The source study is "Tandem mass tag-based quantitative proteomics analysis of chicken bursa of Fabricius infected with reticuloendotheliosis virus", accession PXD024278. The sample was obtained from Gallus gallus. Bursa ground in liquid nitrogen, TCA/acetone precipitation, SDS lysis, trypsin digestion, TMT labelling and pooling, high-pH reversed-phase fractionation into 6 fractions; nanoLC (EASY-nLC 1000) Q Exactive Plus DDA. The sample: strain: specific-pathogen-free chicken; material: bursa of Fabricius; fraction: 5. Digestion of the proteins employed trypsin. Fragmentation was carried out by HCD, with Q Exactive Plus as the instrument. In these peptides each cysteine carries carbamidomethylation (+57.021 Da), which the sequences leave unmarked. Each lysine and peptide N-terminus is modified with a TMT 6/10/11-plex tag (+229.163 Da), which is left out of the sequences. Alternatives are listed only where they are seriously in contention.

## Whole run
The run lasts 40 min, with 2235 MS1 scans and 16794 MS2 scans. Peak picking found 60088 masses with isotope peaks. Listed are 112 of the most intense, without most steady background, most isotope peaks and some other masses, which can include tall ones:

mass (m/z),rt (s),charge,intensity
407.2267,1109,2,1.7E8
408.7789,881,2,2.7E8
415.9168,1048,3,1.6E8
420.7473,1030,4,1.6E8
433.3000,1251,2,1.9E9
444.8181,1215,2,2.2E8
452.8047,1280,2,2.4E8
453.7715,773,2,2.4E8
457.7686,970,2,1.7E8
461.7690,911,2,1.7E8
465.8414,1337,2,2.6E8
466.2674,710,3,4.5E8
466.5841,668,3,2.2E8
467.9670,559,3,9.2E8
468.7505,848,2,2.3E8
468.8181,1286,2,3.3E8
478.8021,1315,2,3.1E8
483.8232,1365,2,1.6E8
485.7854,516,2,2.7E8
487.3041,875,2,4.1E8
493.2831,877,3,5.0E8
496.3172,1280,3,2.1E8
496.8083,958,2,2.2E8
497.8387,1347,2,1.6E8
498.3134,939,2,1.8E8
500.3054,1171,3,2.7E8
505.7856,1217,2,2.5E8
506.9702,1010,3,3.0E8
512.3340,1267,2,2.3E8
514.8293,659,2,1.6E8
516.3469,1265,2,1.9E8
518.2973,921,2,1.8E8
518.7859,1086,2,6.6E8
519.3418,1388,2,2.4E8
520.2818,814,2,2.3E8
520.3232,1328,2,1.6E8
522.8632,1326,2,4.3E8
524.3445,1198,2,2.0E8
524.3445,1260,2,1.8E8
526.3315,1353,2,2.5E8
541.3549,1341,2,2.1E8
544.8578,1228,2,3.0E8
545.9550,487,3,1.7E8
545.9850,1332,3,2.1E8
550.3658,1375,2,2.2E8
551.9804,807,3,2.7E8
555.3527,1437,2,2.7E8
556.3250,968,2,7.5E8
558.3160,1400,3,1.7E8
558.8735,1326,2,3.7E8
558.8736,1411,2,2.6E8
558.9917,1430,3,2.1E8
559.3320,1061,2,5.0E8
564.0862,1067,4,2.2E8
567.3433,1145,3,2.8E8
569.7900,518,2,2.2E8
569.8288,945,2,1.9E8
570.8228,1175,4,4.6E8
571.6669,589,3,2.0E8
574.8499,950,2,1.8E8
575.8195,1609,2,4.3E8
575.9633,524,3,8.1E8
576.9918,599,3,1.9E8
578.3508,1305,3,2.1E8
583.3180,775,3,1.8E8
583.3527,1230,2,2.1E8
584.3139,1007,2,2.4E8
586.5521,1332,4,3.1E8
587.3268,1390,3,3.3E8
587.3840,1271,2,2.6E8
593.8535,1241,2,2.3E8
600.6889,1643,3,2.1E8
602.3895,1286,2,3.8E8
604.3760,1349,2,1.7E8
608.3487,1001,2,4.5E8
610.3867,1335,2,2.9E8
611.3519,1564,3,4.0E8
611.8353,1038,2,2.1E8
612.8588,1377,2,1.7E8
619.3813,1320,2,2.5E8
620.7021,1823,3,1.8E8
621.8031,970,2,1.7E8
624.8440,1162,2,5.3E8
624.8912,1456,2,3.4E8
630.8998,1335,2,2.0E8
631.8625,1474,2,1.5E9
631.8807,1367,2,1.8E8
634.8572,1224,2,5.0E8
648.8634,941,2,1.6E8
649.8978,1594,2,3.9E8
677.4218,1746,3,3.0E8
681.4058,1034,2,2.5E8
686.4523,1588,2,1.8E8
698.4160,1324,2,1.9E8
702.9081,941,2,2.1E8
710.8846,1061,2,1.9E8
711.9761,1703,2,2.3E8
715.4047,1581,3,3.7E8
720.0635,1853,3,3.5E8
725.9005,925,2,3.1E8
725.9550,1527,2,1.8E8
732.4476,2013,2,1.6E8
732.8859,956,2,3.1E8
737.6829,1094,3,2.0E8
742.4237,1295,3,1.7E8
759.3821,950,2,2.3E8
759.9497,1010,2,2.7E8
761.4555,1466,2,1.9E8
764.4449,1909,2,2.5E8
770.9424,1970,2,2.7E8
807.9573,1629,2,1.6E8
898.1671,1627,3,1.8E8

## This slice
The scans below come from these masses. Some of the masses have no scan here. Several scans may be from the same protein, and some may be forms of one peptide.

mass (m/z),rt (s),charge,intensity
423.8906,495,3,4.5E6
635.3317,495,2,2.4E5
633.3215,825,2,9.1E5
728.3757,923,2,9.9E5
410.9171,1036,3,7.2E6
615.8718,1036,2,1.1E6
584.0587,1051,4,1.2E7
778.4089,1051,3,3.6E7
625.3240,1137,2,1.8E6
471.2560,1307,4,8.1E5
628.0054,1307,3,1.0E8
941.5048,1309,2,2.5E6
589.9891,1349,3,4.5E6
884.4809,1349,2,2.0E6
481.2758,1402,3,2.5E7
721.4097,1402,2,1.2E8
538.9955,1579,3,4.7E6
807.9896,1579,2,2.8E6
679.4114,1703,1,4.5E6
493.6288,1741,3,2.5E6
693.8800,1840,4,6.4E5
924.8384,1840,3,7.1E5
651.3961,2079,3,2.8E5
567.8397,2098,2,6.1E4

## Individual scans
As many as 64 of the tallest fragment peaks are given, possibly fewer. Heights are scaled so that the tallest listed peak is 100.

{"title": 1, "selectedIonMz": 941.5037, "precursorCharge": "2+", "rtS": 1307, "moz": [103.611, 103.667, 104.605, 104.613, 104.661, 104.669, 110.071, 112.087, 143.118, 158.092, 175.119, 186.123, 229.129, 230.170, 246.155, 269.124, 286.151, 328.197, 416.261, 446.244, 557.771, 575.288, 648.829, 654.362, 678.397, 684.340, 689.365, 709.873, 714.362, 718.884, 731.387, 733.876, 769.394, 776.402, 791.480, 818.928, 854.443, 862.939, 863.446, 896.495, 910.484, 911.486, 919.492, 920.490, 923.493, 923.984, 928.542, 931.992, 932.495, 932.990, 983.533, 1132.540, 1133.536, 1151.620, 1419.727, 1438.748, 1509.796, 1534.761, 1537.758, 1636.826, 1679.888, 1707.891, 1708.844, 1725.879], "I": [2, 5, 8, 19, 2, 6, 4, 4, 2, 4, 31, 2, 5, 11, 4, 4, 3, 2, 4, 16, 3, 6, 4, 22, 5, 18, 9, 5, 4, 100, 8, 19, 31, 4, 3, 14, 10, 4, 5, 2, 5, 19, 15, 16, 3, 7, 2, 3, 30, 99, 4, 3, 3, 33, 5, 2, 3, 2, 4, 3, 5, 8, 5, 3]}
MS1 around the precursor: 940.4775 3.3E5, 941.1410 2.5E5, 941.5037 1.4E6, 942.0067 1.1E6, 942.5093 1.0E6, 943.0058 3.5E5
Peak identities:
m/z 112.087: imm(R-NH3)
m/z 158.092: y1-NH3
m/z 175.119: y1
m/z 229.129: y2-NH3
m/z 230.170: tag ion
m/z 246.155: y2
m/z 286.151: int. ER
m/z 328.197: y3-NH3
m/z 416.261: y4
m/z 446.244: b2
m/z 575.288: b3
m/z 648.829: b9²⁺
m/z 654.362: y12²⁺
m/z 684.340: b10²⁺
m/z 709.873: y13-H2O²⁺
m/z 714.362: b4-NH3
m/z 718.884: y13²⁺
m/z 731.387: b4
m/z 733.876: b11²⁺
m/z 769.394: b12²⁺
m/z 776.402: y14²⁺
m/z 818.928: b13²⁺
m/z 854.443: b14²⁺
m/z 896.495: y8
m/z 932.495: precursor-H2O²⁺
m/z 932.990: precursor-NH3²⁺
m/z 983.533: y9
m/z 1132.540: b8-NH3
m/z 1133.536: b8-NH3 isotope
m/z 1151.620: y11
m/z 1419.727: y13-NH3
m/z 1534.761: y14-NH3
m/z 1679.888: a14
m/z 1707.891: b14
Possible sequences:
1) TDERPASYFAVAVAR (0.99)
Source protein: Ovotransferrin (P02789)

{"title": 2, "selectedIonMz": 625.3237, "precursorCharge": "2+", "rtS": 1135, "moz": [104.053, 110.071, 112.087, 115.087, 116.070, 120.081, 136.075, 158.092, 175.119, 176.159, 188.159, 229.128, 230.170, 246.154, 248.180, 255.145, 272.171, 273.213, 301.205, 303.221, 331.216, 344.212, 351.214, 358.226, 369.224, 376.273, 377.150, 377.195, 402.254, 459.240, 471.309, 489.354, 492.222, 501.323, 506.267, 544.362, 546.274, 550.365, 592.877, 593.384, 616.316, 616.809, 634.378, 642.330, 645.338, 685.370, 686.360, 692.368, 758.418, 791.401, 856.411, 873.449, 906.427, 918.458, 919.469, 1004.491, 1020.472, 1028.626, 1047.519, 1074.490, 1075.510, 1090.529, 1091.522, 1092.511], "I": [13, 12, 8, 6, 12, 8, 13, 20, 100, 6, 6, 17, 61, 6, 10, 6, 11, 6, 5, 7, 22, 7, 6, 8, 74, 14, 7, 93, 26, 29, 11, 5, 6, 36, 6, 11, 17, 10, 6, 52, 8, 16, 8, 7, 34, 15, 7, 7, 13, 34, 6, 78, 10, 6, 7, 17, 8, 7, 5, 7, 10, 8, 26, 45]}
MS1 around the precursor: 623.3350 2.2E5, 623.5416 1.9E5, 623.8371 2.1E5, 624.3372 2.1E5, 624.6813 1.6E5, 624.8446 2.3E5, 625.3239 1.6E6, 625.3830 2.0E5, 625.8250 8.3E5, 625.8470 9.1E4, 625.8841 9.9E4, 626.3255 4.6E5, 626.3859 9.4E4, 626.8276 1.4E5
Peak identities:
m/z 104.053: imm(M)
m/z 112.087: imm(R-NH3)
m/z 158.092: y1-NH3
m/z 175.119: y1
m/z 229.128: y2-NH3
m/z 230.170: tag ion
m/z 246.154: y2
m/z 344.212: b1
m/z 377.195: y3
m/z 459.240: b2
m/z 492.222: y4
m/z 546.274: b3
m/z 616.316: precursor-H2O²⁺
m/z 616.809: precursor-NH3²⁺
m/z 645.338: b4
m/z 686.360: y6-H2O
m/z 758.418: b5
m/z 791.401: y7
m/z 856.411: b6-NH3
m/z 873.449: b6
m/z 906.427: y8
m/z 1004.491: b7
m/z 1075.510: b8
Possible sequences:
1) NDSVLDMAR (0.99)
Source protein: Dual E2 ubiquitin-conjugating enzyme/E3 ubiquitin-protein ligase BIRC6 (BIRC6, A0A8V0XP61)

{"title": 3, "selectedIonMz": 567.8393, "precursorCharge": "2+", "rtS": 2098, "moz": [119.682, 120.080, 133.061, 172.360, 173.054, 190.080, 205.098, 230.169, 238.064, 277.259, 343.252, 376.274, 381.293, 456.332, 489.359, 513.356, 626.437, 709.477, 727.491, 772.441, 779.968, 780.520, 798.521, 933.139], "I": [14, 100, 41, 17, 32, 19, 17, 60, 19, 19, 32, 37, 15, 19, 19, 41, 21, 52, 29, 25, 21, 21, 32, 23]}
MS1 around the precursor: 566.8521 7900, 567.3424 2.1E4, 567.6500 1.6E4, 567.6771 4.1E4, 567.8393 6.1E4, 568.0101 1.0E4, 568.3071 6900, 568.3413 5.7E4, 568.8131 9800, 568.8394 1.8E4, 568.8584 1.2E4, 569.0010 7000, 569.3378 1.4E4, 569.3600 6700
Peak identities:
m/z 120.080: imm(F)
m/z 133.061: y1
m/z 173.054: y2-NH3
m/z 190.080: y2
m/z 205.098: int. FG
m/z 230.169: tag ion
m/z 343.252: b1
m/z 456.332: b2
m/z 513.356: b3
m/z 626.437: b4
m/z 709.477: b5-H2O
m/z 727.491: b5
m/z 780.520: b6-H2O
m/z 798.521: b6
Possible sequences:
1) LLGLTAFGN (0.99)
Source protein: Dual E2 ubiquitin-conjugating enzyme/E3 ubiquitin-protein ligase BIRC6 (BIRC6, A0A8V0XP61)

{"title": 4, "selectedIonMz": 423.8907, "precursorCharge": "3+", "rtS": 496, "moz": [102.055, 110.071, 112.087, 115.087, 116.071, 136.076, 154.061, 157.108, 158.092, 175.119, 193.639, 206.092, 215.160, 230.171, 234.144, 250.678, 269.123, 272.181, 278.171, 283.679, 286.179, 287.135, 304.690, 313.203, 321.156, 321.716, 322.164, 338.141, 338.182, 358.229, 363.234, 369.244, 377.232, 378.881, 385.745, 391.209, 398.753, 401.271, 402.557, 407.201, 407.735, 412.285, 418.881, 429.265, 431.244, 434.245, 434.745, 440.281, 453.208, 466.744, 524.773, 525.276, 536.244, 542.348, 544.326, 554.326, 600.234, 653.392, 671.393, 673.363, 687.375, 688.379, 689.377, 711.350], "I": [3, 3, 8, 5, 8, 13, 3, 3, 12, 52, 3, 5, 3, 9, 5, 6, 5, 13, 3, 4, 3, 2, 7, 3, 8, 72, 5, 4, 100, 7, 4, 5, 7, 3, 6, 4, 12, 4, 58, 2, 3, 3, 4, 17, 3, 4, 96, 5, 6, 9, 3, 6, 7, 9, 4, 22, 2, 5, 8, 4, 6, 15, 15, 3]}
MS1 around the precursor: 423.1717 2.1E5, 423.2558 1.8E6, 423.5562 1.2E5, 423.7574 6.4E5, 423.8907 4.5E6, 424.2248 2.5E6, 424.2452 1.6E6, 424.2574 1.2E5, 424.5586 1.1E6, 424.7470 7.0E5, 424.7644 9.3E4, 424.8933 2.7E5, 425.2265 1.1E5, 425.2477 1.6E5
Peak identities:
m/z 112.087: imm(R-NH3)
m/z 136.076: imm(Y)
m/z 157.108: y1-H2O
m/z 158.092: y1-NH3
m/z 175.119: y1
m/z 193.639: b1²⁺
m/z 230.171: tag ion
m/z 286.179: b3²⁺
m/z 321.156: y2-NH3
m/z 338.182: y2
m/z 402.557: precursor-CH4SO³⁺
m/z 440.281: b2-NH3
m/z 453.208: y3
m/z 466.744: b6²⁺
m/z 536.244: y4-CH4SO
m/z 554.326: b3-NH3
m/z 653.392: b4-NH3
Possible sequences:
1) RANVM[+15.9949]DYR (0.99)
Source protein: Ovotransferrin (P02789)

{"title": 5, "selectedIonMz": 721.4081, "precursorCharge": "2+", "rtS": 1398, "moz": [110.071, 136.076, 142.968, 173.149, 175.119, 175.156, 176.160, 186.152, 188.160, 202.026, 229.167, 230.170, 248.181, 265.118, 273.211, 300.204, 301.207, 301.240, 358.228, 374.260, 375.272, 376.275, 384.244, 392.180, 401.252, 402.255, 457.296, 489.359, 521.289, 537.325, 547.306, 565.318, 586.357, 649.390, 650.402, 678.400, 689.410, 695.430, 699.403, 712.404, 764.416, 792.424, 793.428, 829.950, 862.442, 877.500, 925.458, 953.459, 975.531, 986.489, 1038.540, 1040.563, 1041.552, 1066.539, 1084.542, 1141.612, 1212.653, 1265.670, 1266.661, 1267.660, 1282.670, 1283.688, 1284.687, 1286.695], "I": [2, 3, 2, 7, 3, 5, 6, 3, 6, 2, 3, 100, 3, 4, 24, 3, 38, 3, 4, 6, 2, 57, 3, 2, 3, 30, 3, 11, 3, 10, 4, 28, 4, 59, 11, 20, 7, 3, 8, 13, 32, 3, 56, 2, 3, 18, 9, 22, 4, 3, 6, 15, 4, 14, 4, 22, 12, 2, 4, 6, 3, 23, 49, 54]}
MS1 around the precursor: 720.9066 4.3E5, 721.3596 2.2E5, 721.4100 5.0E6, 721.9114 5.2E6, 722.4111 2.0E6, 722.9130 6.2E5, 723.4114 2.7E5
Peak identities:
m/z 136.076: imm(Y)
m/z 230.170: tag ion
m/z 265.118: int. TY
m/z 273.211: a1
m/z 301.207: b1
m/z 374.260: a2
m/z 376.275: y1
m/z 384.244: b2-H2O
m/z 392.180: int. YLD
m/z 402.255: b2
m/z 489.359: y2
m/z 537.325: a3
m/z 547.306: b3-H2O
m/z 565.318: b3
m/z 649.390: y3
m/z 650.402: a4
m/z 678.400: b4
m/z 712.404: precursor-H2O²⁺
m/z 764.416: y4
m/z 793.428: b5
m/z 877.500: y5
m/z 925.458: a6
m/z 953.459: b6
m/z 1040.563: y6
m/z 1066.539: b7
m/z 1141.612: y7
Possible sequences:
1) ATYLDCIK (0.99)
Source protein: Ovotransferrin (P02789)

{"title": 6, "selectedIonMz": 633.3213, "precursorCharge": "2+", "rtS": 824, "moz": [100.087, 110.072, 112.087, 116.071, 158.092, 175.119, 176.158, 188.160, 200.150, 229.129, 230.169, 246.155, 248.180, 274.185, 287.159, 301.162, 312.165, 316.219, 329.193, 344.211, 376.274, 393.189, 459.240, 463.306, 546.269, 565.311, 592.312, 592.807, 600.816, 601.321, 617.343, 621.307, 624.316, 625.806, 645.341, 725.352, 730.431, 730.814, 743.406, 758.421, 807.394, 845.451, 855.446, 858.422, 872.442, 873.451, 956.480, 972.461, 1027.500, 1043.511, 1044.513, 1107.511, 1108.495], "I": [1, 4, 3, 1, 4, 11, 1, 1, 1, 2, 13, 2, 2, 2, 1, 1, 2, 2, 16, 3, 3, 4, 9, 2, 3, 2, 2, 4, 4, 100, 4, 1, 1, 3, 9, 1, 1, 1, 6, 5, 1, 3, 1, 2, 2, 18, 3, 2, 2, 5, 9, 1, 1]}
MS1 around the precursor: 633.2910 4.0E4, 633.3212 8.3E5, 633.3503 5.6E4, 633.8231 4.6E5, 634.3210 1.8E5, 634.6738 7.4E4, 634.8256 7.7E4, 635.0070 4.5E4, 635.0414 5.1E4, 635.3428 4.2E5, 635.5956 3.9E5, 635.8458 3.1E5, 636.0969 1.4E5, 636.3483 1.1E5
Relative to scan 2, this peptide measures about 16.00 Da heavier. Recurring here: scan 2's b1, b2, b3, b4, b5, b6, y1 and y2. Shifted by that mass: that scan's y3 to 393.189, y7 to 807.394.
Peak identities:
m/z 112.087: imm(R-NH3)
m/z 158.092: y1-NH3
m/z 175.119: y1
m/z 229.129: y2-NH3
m/z 230.169: tag ion
m/z 246.155: y2
m/z 316.219: a1
m/z 329.193: y3-CH4SO
m/z 344.211: b1
m/z 393.189: y3
m/z 459.240: b2
m/z 546.269: b3
m/z 601.321: precursor-CH4SO²⁺
m/z 617.343: a4
m/z 621.307: y5
m/z 624.316: precursor-H2O²⁺
m/z 645.341: b4
m/z 730.431: a5
m/z 743.406: y7-CH4SO
m/z 758.421: b5
m/z 807.394: y7
m/z 845.451: a6
m/z 855.446: b6-H2O
m/z 873.451: b6
m/z 956.480: b7-CH4SO
Possible sequences:
1) NDSVLDM[+15.9949]AR (0.99)
Source protein: Dual E2 ubiquitin-conjugating enzyme/E3 ubiquitin-protein ligase BIRC6 (BIRC6, A0A8V0XP61)

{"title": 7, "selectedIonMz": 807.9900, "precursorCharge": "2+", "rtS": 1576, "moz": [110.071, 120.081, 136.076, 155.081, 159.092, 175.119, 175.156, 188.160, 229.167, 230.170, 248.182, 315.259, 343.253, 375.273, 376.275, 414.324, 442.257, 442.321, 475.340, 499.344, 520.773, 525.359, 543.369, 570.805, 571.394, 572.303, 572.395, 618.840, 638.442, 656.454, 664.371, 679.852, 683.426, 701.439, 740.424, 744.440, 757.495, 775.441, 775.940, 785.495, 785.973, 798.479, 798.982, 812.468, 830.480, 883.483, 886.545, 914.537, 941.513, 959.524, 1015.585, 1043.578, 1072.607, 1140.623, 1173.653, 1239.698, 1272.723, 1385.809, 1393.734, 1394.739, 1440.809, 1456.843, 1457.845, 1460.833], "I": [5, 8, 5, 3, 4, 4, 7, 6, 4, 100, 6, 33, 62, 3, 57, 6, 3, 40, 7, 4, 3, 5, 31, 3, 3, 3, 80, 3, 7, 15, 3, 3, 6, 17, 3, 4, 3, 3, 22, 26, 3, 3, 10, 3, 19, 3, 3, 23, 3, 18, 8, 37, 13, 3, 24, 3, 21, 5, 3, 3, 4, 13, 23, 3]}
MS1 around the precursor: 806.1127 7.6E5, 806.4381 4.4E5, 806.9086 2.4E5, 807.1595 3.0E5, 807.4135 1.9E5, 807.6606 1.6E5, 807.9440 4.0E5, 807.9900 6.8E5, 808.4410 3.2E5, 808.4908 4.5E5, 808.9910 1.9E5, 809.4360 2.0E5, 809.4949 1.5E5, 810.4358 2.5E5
Peak identities:
m/z 230.170: tag ion
m/z 315.259: a1
m/z 343.253: b1
m/z 376.275: y1
m/z 414.324: a2
m/z 442.321: b2
m/z 475.340: y2
m/z 525.359: b3-H2O
m/z 543.369: b3
m/z 572.395: y3
m/z 638.442: b4-H2O
m/z 656.454: b4
m/z 683.426: y4-H2O
m/z 701.439: y4
m/z 757.495: a5
m/z 785.495: b5
m/z 798.982: precursor-H2O²⁺
m/z 812.468: y5-H2O
m/z 830.480: y5
m/z 886.545: a6
m/z 914.537: b6
m/z 941.513: y6-H2O
m/z 959.524: y6
m/z 1015.585: a7
m/z 1043.578: b7
m/z 1072.607: y7
m/z 1140.623: b8
m/z 1173.653: y8
m/z 1239.698: b9
m/z 1272.723: y9
Possible sequences:
1) IVTLEEEPVK (0.99)
Source protein: Dual E2 ubiquitin-conjugating enzyme/E3 ubiquitin-protein ligase BIRC6 (BIRC6, A0A8V0XP61)

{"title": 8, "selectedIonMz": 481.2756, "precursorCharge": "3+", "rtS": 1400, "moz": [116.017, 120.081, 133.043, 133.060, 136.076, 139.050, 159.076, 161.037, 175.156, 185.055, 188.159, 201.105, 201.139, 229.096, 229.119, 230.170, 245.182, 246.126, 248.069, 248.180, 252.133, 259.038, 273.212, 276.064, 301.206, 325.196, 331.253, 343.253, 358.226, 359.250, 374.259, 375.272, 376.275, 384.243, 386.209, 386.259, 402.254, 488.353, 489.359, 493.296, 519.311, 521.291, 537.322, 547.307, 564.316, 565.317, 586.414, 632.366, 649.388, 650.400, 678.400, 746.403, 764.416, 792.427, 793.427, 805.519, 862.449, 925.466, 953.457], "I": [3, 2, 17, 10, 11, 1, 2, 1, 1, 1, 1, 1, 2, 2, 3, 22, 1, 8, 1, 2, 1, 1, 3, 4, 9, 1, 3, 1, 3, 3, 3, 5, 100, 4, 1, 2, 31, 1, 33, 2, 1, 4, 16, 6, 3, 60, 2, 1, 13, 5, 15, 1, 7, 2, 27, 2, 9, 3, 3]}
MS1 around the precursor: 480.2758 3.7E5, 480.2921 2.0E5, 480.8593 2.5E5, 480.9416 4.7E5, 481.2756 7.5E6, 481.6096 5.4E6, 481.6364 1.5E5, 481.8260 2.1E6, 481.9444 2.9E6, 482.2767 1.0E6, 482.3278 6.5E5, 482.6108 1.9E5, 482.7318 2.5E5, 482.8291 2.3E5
Same neutral mass as scan 5, at another charge and at about the same time. Shared peaks include that scan's b3, b4, b5, b6, y1, y2, y3 and y4.
Peak identities:
m/z 133.043: imm(C(cam))
m/z 136.076: imm(Y)
m/z 229.119: int. LD
m/z 230.170: tag ion
m/z 245.182: y2²⁺
m/z 248.069: int. DC-CO
m/z 273.212: a1
m/z 276.064: int. DC
m/z 301.206: b1
m/z 325.196: y3²⁺
m/z 359.250: y1-NH3
m/z 374.259: a2
m/z 376.275: y1
m/z 384.243: b2-H2O
m/z 402.254: b2
m/z 489.359: y2
m/z 537.322: a3
m/z 547.307: b3-H2O
m/z 565.317: b3
m/z 632.366: y3-NH3
m/z 649.388: y3
m/z 678.400: b4
m/z 746.403: y4-H2O
m/z 764.416: y4
m/z 793.427: b5
m/z 925.466: a6
m/z 953.457: b6
Possible sequences:
1) ATYLDCIK (0.99)
Source protein: Ovotransferrin (P02789)

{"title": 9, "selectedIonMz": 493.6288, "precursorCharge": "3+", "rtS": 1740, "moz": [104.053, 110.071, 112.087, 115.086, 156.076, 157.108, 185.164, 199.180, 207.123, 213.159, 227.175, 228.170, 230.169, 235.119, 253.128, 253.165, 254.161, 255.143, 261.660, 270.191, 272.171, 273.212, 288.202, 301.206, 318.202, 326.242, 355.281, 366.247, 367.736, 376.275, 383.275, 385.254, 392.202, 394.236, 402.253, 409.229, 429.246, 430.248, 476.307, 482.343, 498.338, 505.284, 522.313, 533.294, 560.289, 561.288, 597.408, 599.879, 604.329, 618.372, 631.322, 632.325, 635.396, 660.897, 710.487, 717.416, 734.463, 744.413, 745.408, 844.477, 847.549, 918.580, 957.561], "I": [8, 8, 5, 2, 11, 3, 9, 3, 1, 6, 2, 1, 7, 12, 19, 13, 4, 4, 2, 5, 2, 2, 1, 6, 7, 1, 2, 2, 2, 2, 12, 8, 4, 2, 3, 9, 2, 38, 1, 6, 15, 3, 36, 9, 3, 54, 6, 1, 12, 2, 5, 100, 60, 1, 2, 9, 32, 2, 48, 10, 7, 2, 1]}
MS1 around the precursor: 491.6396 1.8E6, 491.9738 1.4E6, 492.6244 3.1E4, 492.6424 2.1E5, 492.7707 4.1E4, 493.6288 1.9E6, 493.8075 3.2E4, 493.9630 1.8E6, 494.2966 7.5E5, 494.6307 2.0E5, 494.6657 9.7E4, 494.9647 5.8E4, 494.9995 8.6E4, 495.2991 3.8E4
Peak identities:
m/z 104.053: imm(M)
m/z 110.071: imm(H)
m/z 112.087: imm(R-NH3)
m/z 156.076: y1
m/z 185.164: int. LV-CO
m/z 199.180: int. LL-CO
m/z 213.159: int. LV
m/z 227.175: int. LL
m/z 230.169: tag ion
m/z 235.119: y2-H2O
m/z 253.128: y2
m/z 254.161: int. RP
m/z 261.660: y4²⁺
m/z 270.191: int. LR
m/z 273.212: a1
m/z 301.206: b1
m/z 318.202: y5²⁺
m/z 326.242: int. LVL
m/z 367.736: y6²⁺
m/z 383.275: int. LLR
m/z 392.202: y3-NH3
m/z 402.253: a2
m/z 409.229: y3
m/z 430.248: b2
m/z 482.343: int. VLLR
m/z 505.284: y4-NH3
m/z 522.313: y4
m/z 533.294: a3
m/z 561.288: b3
m/z 604.329: a4
m/z 618.372: y5-NH3
m/z 632.325: b4
m/z 635.396: y5
m/z 717.416: a5
m/z 734.463: y6
m/z 745.408: b5
m/z 844.477: b6
m/z 847.549: y7
m/z 918.580: y8
m/z 957.561: b7
Possible sequences:
1) AEMALVLLRPH (0.99)
Source protein: Probable RNA-binding protein EIF1AD (eif1ad, Q6K1L7)

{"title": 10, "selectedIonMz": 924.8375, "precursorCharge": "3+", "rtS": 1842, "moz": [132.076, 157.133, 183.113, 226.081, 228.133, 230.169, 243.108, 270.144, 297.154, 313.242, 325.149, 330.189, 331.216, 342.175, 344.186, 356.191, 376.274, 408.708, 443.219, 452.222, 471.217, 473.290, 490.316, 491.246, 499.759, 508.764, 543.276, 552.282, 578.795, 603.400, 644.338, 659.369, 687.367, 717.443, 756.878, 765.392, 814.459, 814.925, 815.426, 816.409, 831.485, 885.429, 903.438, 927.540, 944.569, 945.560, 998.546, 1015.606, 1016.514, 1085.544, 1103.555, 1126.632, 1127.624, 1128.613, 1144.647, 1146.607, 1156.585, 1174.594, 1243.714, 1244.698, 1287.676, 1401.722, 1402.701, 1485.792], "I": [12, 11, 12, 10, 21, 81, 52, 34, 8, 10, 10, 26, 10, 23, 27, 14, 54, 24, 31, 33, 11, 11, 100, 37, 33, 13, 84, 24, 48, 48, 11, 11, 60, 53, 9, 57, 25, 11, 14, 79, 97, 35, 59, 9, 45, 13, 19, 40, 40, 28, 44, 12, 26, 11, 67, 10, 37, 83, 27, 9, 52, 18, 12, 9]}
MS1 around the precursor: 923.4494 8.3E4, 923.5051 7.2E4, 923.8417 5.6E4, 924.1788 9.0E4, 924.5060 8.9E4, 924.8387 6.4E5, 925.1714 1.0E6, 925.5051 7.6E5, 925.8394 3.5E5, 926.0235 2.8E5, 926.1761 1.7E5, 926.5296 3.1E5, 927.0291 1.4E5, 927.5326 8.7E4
Peak identities:
m/z 228.133: int. IN
m/z 230.169: tag ion
m/z 243.108: int. NQ
m/z 331.216: b1
m/z 342.175: int. NQV
m/z 356.191: int. INQ
m/z 376.274: y1
m/z 471.217: int. NQVE
m/z 473.290: y2-NH3
m/z 490.316: y2
m/z 491.246: b2
m/z 603.400: y3
m/z 659.369: a4
m/z 687.367: b4
m/z 717.443: y4
m/z 814.459: y5-NH3
m/z 816.409: b5
m/z 831.485: y5
m/z 885.429: b6-H2O
m/z 903.438: b6
m/z 927.540: y6-NH3
m/z 944.569: y6
m/z 1015.606: y7
m/z 1016.514: b7
m/z 1085.544: b8-H2O
m/z 1103.555: b8
m/z 1126.632: y8-H2O
m/z 1127.624: y8-NH3
m/z 1144.647: y8
m/z 1156.585: b9-H2O
m/z 1174.594: b9
m/z 1243.714: y9
m/z 1287.676: b10
m/z 1401.722: b11
Possible sequences:
1) TCPVESLSAINQVEALNNLNK (0.99)
Source protein: Dual E2 ubiquitin-conjugating enzyme/E3 ubiquitin-protein ligase BIRC6 (BIRC6, A0A8V0XP61)

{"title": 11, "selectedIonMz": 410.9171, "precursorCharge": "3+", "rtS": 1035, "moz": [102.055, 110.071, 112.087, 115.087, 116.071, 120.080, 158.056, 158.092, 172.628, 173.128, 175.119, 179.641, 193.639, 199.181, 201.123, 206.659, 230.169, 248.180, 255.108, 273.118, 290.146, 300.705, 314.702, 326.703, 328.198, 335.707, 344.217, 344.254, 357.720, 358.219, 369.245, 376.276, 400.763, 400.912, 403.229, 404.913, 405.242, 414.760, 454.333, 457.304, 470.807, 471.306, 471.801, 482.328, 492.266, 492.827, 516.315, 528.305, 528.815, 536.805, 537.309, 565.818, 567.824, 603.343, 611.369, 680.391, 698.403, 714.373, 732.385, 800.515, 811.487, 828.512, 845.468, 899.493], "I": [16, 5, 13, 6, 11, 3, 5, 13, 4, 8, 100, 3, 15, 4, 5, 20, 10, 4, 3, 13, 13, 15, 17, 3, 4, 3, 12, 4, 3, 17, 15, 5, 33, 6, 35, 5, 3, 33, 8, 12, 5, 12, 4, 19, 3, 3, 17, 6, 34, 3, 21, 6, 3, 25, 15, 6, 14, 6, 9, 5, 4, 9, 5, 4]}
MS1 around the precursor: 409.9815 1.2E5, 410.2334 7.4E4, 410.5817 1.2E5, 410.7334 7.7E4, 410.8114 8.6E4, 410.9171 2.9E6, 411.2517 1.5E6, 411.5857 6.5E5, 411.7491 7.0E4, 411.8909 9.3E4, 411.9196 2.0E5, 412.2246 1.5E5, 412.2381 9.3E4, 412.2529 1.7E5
Peak identities:
m/z 102.055: imm(E)
m/z 112.087: imm(R-NH3)
m/z 158.092: y1-NH3
m/z 173.128: int. SL-CO
m/z 175.119: y1
m/z 193.639: b1²⁺
m/z 201.123: int. SL
m/z 230.169: tag ion
m/z 273.118: y2-NH3
m/z 290.146: y2
m/z 314.702: b3²⁺
m/z 358.219: b4²⁺
m/z 403.229: y3
m/z 404.913: precursor-H2O³⁺
m/z 405.242: precursor-NH3³⁺
m/z 414.760: b5²⁺
m/z 471.306: b6²⁺
m/z 482.328: b2-NH3
m/z 516.315: y4
m/z 528.815: b7²⁺
m/z 603.343: y5
m/z 611.369: b3-NH3
m/z 698.403: b4-NH3
m/z 714.373: y6-H2O
m/z 732.385: y6
m/z 800.515: a5
m/z 811.487: b5-NH3
m/z 828.512: b5
m/z 845.468: y7
Possible sequences:
1) RIESLIDR (0.99)
Source protein: Cullin-4B (CUL4B, A0A8V0YLW8)

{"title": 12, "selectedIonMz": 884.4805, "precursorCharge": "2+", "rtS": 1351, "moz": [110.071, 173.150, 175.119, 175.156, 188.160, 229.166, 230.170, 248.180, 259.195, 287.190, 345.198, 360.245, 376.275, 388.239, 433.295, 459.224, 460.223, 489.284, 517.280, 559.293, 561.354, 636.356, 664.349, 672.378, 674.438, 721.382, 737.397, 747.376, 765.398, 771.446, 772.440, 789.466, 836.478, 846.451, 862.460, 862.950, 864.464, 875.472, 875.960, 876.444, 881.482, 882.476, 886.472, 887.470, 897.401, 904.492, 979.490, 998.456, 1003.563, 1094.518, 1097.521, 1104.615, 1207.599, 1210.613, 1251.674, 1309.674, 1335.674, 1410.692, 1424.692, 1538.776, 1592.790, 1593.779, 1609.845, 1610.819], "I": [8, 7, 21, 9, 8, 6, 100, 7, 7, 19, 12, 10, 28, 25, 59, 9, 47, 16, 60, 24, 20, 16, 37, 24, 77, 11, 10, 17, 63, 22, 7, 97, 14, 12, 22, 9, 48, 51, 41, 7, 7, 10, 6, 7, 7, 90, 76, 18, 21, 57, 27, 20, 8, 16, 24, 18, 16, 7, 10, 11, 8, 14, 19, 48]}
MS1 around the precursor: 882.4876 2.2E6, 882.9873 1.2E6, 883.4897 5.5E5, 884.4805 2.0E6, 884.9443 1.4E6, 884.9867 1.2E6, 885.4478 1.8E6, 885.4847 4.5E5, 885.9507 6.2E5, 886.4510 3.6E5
Peak identities:
m/z 230.170: tag ion
m/z 259.195: a1
m/z 287.190: b1
m/z 360.245: a2
m/z 376.275: y1
m/z 388.239: b2
m/z 433.295: y2
m/z 489.284: a3
m/z 517.280: b3
m/z 561.354: y3
m/z 636.356: a4
m/z 664.349: b4
m/z 674.438: y4
m/z 737.397: a5
m/z 765.398: b5
m/z 772.440: y5-NH3
m/z 789.466: y5
m/z 846.451: b6-H2O
m/z 864.464: b6
m/z 875.472: precursor-H2O²⁺
m/z 875.960: precursor-NH3²⁺
m/z 887.470: y6-NH3
m/z 904.492: y6
m/z 979.490: b7
m/z 1003.563: y7
m/z 1094.518: b8
m/z 1104.615: y8
m/z 1207.599: b9
m/z 1251.674: y9
Possible sequences:
1) GTEFTVN[+0.9840]DLQGK (0.99)
Source protein: Ovotransferrin (P02789)

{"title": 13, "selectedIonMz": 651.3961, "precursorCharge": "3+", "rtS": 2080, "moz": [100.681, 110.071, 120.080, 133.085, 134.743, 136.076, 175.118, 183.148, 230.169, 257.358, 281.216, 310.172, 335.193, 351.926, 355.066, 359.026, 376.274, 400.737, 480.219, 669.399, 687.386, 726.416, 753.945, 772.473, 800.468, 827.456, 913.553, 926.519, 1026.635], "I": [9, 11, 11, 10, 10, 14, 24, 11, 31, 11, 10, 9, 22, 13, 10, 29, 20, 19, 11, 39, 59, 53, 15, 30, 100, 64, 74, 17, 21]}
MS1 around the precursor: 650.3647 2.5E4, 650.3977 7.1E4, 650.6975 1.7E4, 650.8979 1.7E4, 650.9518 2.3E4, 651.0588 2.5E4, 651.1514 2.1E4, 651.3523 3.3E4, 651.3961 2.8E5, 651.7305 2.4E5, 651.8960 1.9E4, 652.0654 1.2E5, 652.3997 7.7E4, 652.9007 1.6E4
Peak identities:
m/z 175.118: y1
m/z 230.169: tag ion
m/z 669.399: y6
m/z 687.386: b5
m/z 726.416: y7
m/z 772.473: a6
m/z 800.468: b6
m/z 913.553: b7
m/z 1026.635: b8
Possible sequences:
1) Q[+0.9840]LGTGLLLVTGPLAVNR (0.85)
Source protein: 60S ribosomal protein L6 (Q8UWG7)

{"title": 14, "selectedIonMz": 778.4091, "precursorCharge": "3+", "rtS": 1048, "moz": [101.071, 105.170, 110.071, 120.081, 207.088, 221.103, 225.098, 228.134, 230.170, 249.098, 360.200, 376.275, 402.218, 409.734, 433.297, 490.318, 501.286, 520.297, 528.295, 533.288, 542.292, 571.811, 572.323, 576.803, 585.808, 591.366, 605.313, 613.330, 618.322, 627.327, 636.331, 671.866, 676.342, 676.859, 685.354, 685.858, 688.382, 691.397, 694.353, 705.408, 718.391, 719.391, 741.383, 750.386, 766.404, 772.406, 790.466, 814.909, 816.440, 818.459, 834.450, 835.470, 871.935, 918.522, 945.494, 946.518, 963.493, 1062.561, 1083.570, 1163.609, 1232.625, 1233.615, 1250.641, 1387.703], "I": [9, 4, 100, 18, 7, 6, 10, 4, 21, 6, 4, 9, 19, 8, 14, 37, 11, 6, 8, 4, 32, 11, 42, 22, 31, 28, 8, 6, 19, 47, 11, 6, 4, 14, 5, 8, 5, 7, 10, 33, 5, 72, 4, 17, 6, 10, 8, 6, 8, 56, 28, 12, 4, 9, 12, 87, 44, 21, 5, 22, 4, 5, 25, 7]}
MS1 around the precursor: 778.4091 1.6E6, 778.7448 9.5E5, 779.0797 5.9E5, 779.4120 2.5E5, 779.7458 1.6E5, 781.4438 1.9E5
Peak identities:
m/z 101.071: imm(Q)
m/z 110.071: imm(H)
m/z 120.081: imm(F)
m/z 207.088: int. HS-H2O
m/z 225.098: int. HS
m/z 228.134: int. VQ
m/z 230.170: tag ion
m/z 376.275: y1
m/z 402.218: b2
m/z 433.297: y2
m/z 490.318: y3
m/z 501.286: b3
m/z 533.288: b8-H2O²⁺
m/z 542.292: b8²⁺
m/z 572.323: b4
m/z 576.803: b9-H2O²⁺
m/z 585.808: b9²⁺
m/z 591.366: y4
m/z 627.327: b10-H2O²⁺
m/z 636.331: b10²⁺
m/z 676.859: b11-H2O²⁺
m/z 685.354: y11-H2O²⁺
m/z 685.858: y11-H2O²⁺ isotope
m/z 688.382: y5-NH3
m/z 691.397: a5
m/z 694.353: y11²⁺
m/z 705.408: y5
m/z 719.391: b5
m/z 741.383: b12-H2O²⁺
m/z 750.386: b12²⁺
m/z 772.406: precursor-H2O³⁺
m/z 790.466: a6
m/z 814.909: b13²⁺
m/z 816.440: y6-H2O
m/z 818.459: b6
m/z 834.450: y6
m/z 871.935: b14²⁺
m/z 918.522: a7
m/z 946.518: b7
m/z 963.493: y7
m/z 1062.561: y8
m/z 1083.570: b8
m/z 1163.609: y9
m/z 1232.625: y10-H2O
m/z 1233.615: y10-NH3
m/z 1250.641: y10
m/z 1387.703: y11
Possible sequences:
1) GDVAFVQHSTVEENTGGK (0.99)
Source protein: a variant or close relative of Ovotransferrin (P02789)

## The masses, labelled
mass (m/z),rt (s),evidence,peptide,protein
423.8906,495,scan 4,RANVM[+15.9949]DYR,Ovotransferrin (P02789)
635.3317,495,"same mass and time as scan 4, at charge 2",RANVM[+15.9949]DYR,Ovotransferrin (P02789)
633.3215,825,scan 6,NDSVLDM[+15.9949]AR,BIRC6
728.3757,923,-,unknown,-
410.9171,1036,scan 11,RIESLIDR,CUL4B
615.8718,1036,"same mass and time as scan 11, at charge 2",RIESLIDR,CUL4B
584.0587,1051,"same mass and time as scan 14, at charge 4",GDVAFVQHSTVEENTGGK,a variant or close relative of Ovotransferrin (P02789)
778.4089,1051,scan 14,GDVAFVQHSTVEENTGGK,a variant or close relative of Ovotransferrin (P02789)
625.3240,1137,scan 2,NDSVLDMAR,BIRC6
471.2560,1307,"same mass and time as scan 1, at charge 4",TDERPASYFAVAVAR,Ovotransferrin (P02789)
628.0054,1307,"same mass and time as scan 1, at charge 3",TDERPASYFAVAVAR,Ovotransferrin (P02789)
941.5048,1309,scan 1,TDERPASYFAVAVAR,Ovotransferrin (P02789)
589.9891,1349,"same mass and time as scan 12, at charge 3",GTEFTVN[+0.9840]DLQGK,Ovotransferrin (P02789)
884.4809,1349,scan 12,GTEFTVN[+0.9840]DLQGK,Ovotransferrin (P02789)
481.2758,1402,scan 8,ATYLDCIK,Ovotransferrin (P02789)
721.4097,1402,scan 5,ATYLDCIK,Ovotransferrin (P02789)
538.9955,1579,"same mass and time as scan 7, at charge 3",IVTLEEEPVK,BIRC6
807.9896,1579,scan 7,IVTLEEEPVK,BIRC6
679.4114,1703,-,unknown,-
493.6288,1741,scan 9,AEMALVLLRPH,eif1ad
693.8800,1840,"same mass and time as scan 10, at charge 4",TCPVESLSAINQVEALNNLNK,BIRC6
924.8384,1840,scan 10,TCPVESLSAINQVEALNNLNK,BIRC6
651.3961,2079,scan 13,Q[+0.9840]LGTGLLLVTGPLAVNR,60S ribosomal protein L6 (Q8UWG7)
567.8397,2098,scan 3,LLGLTAFGN,BIRC6

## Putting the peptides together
- Scans 1, 4, 5, 8, 12 and 14: 5 peptides of Ovotransferrin (P02789) or of its close relatives.
- Scans 2, 3, 6, 7 and 10: 4 peptides of Dual E2 ubiquitin-conjugating enzyme/E3 ubiquitin-protein ligase BIRC6 (BIRC6, A0A8V0XP61). These scans cover residues 494-514, 579-588, 3067-3075 and 4149-4157 of its 4626 residues.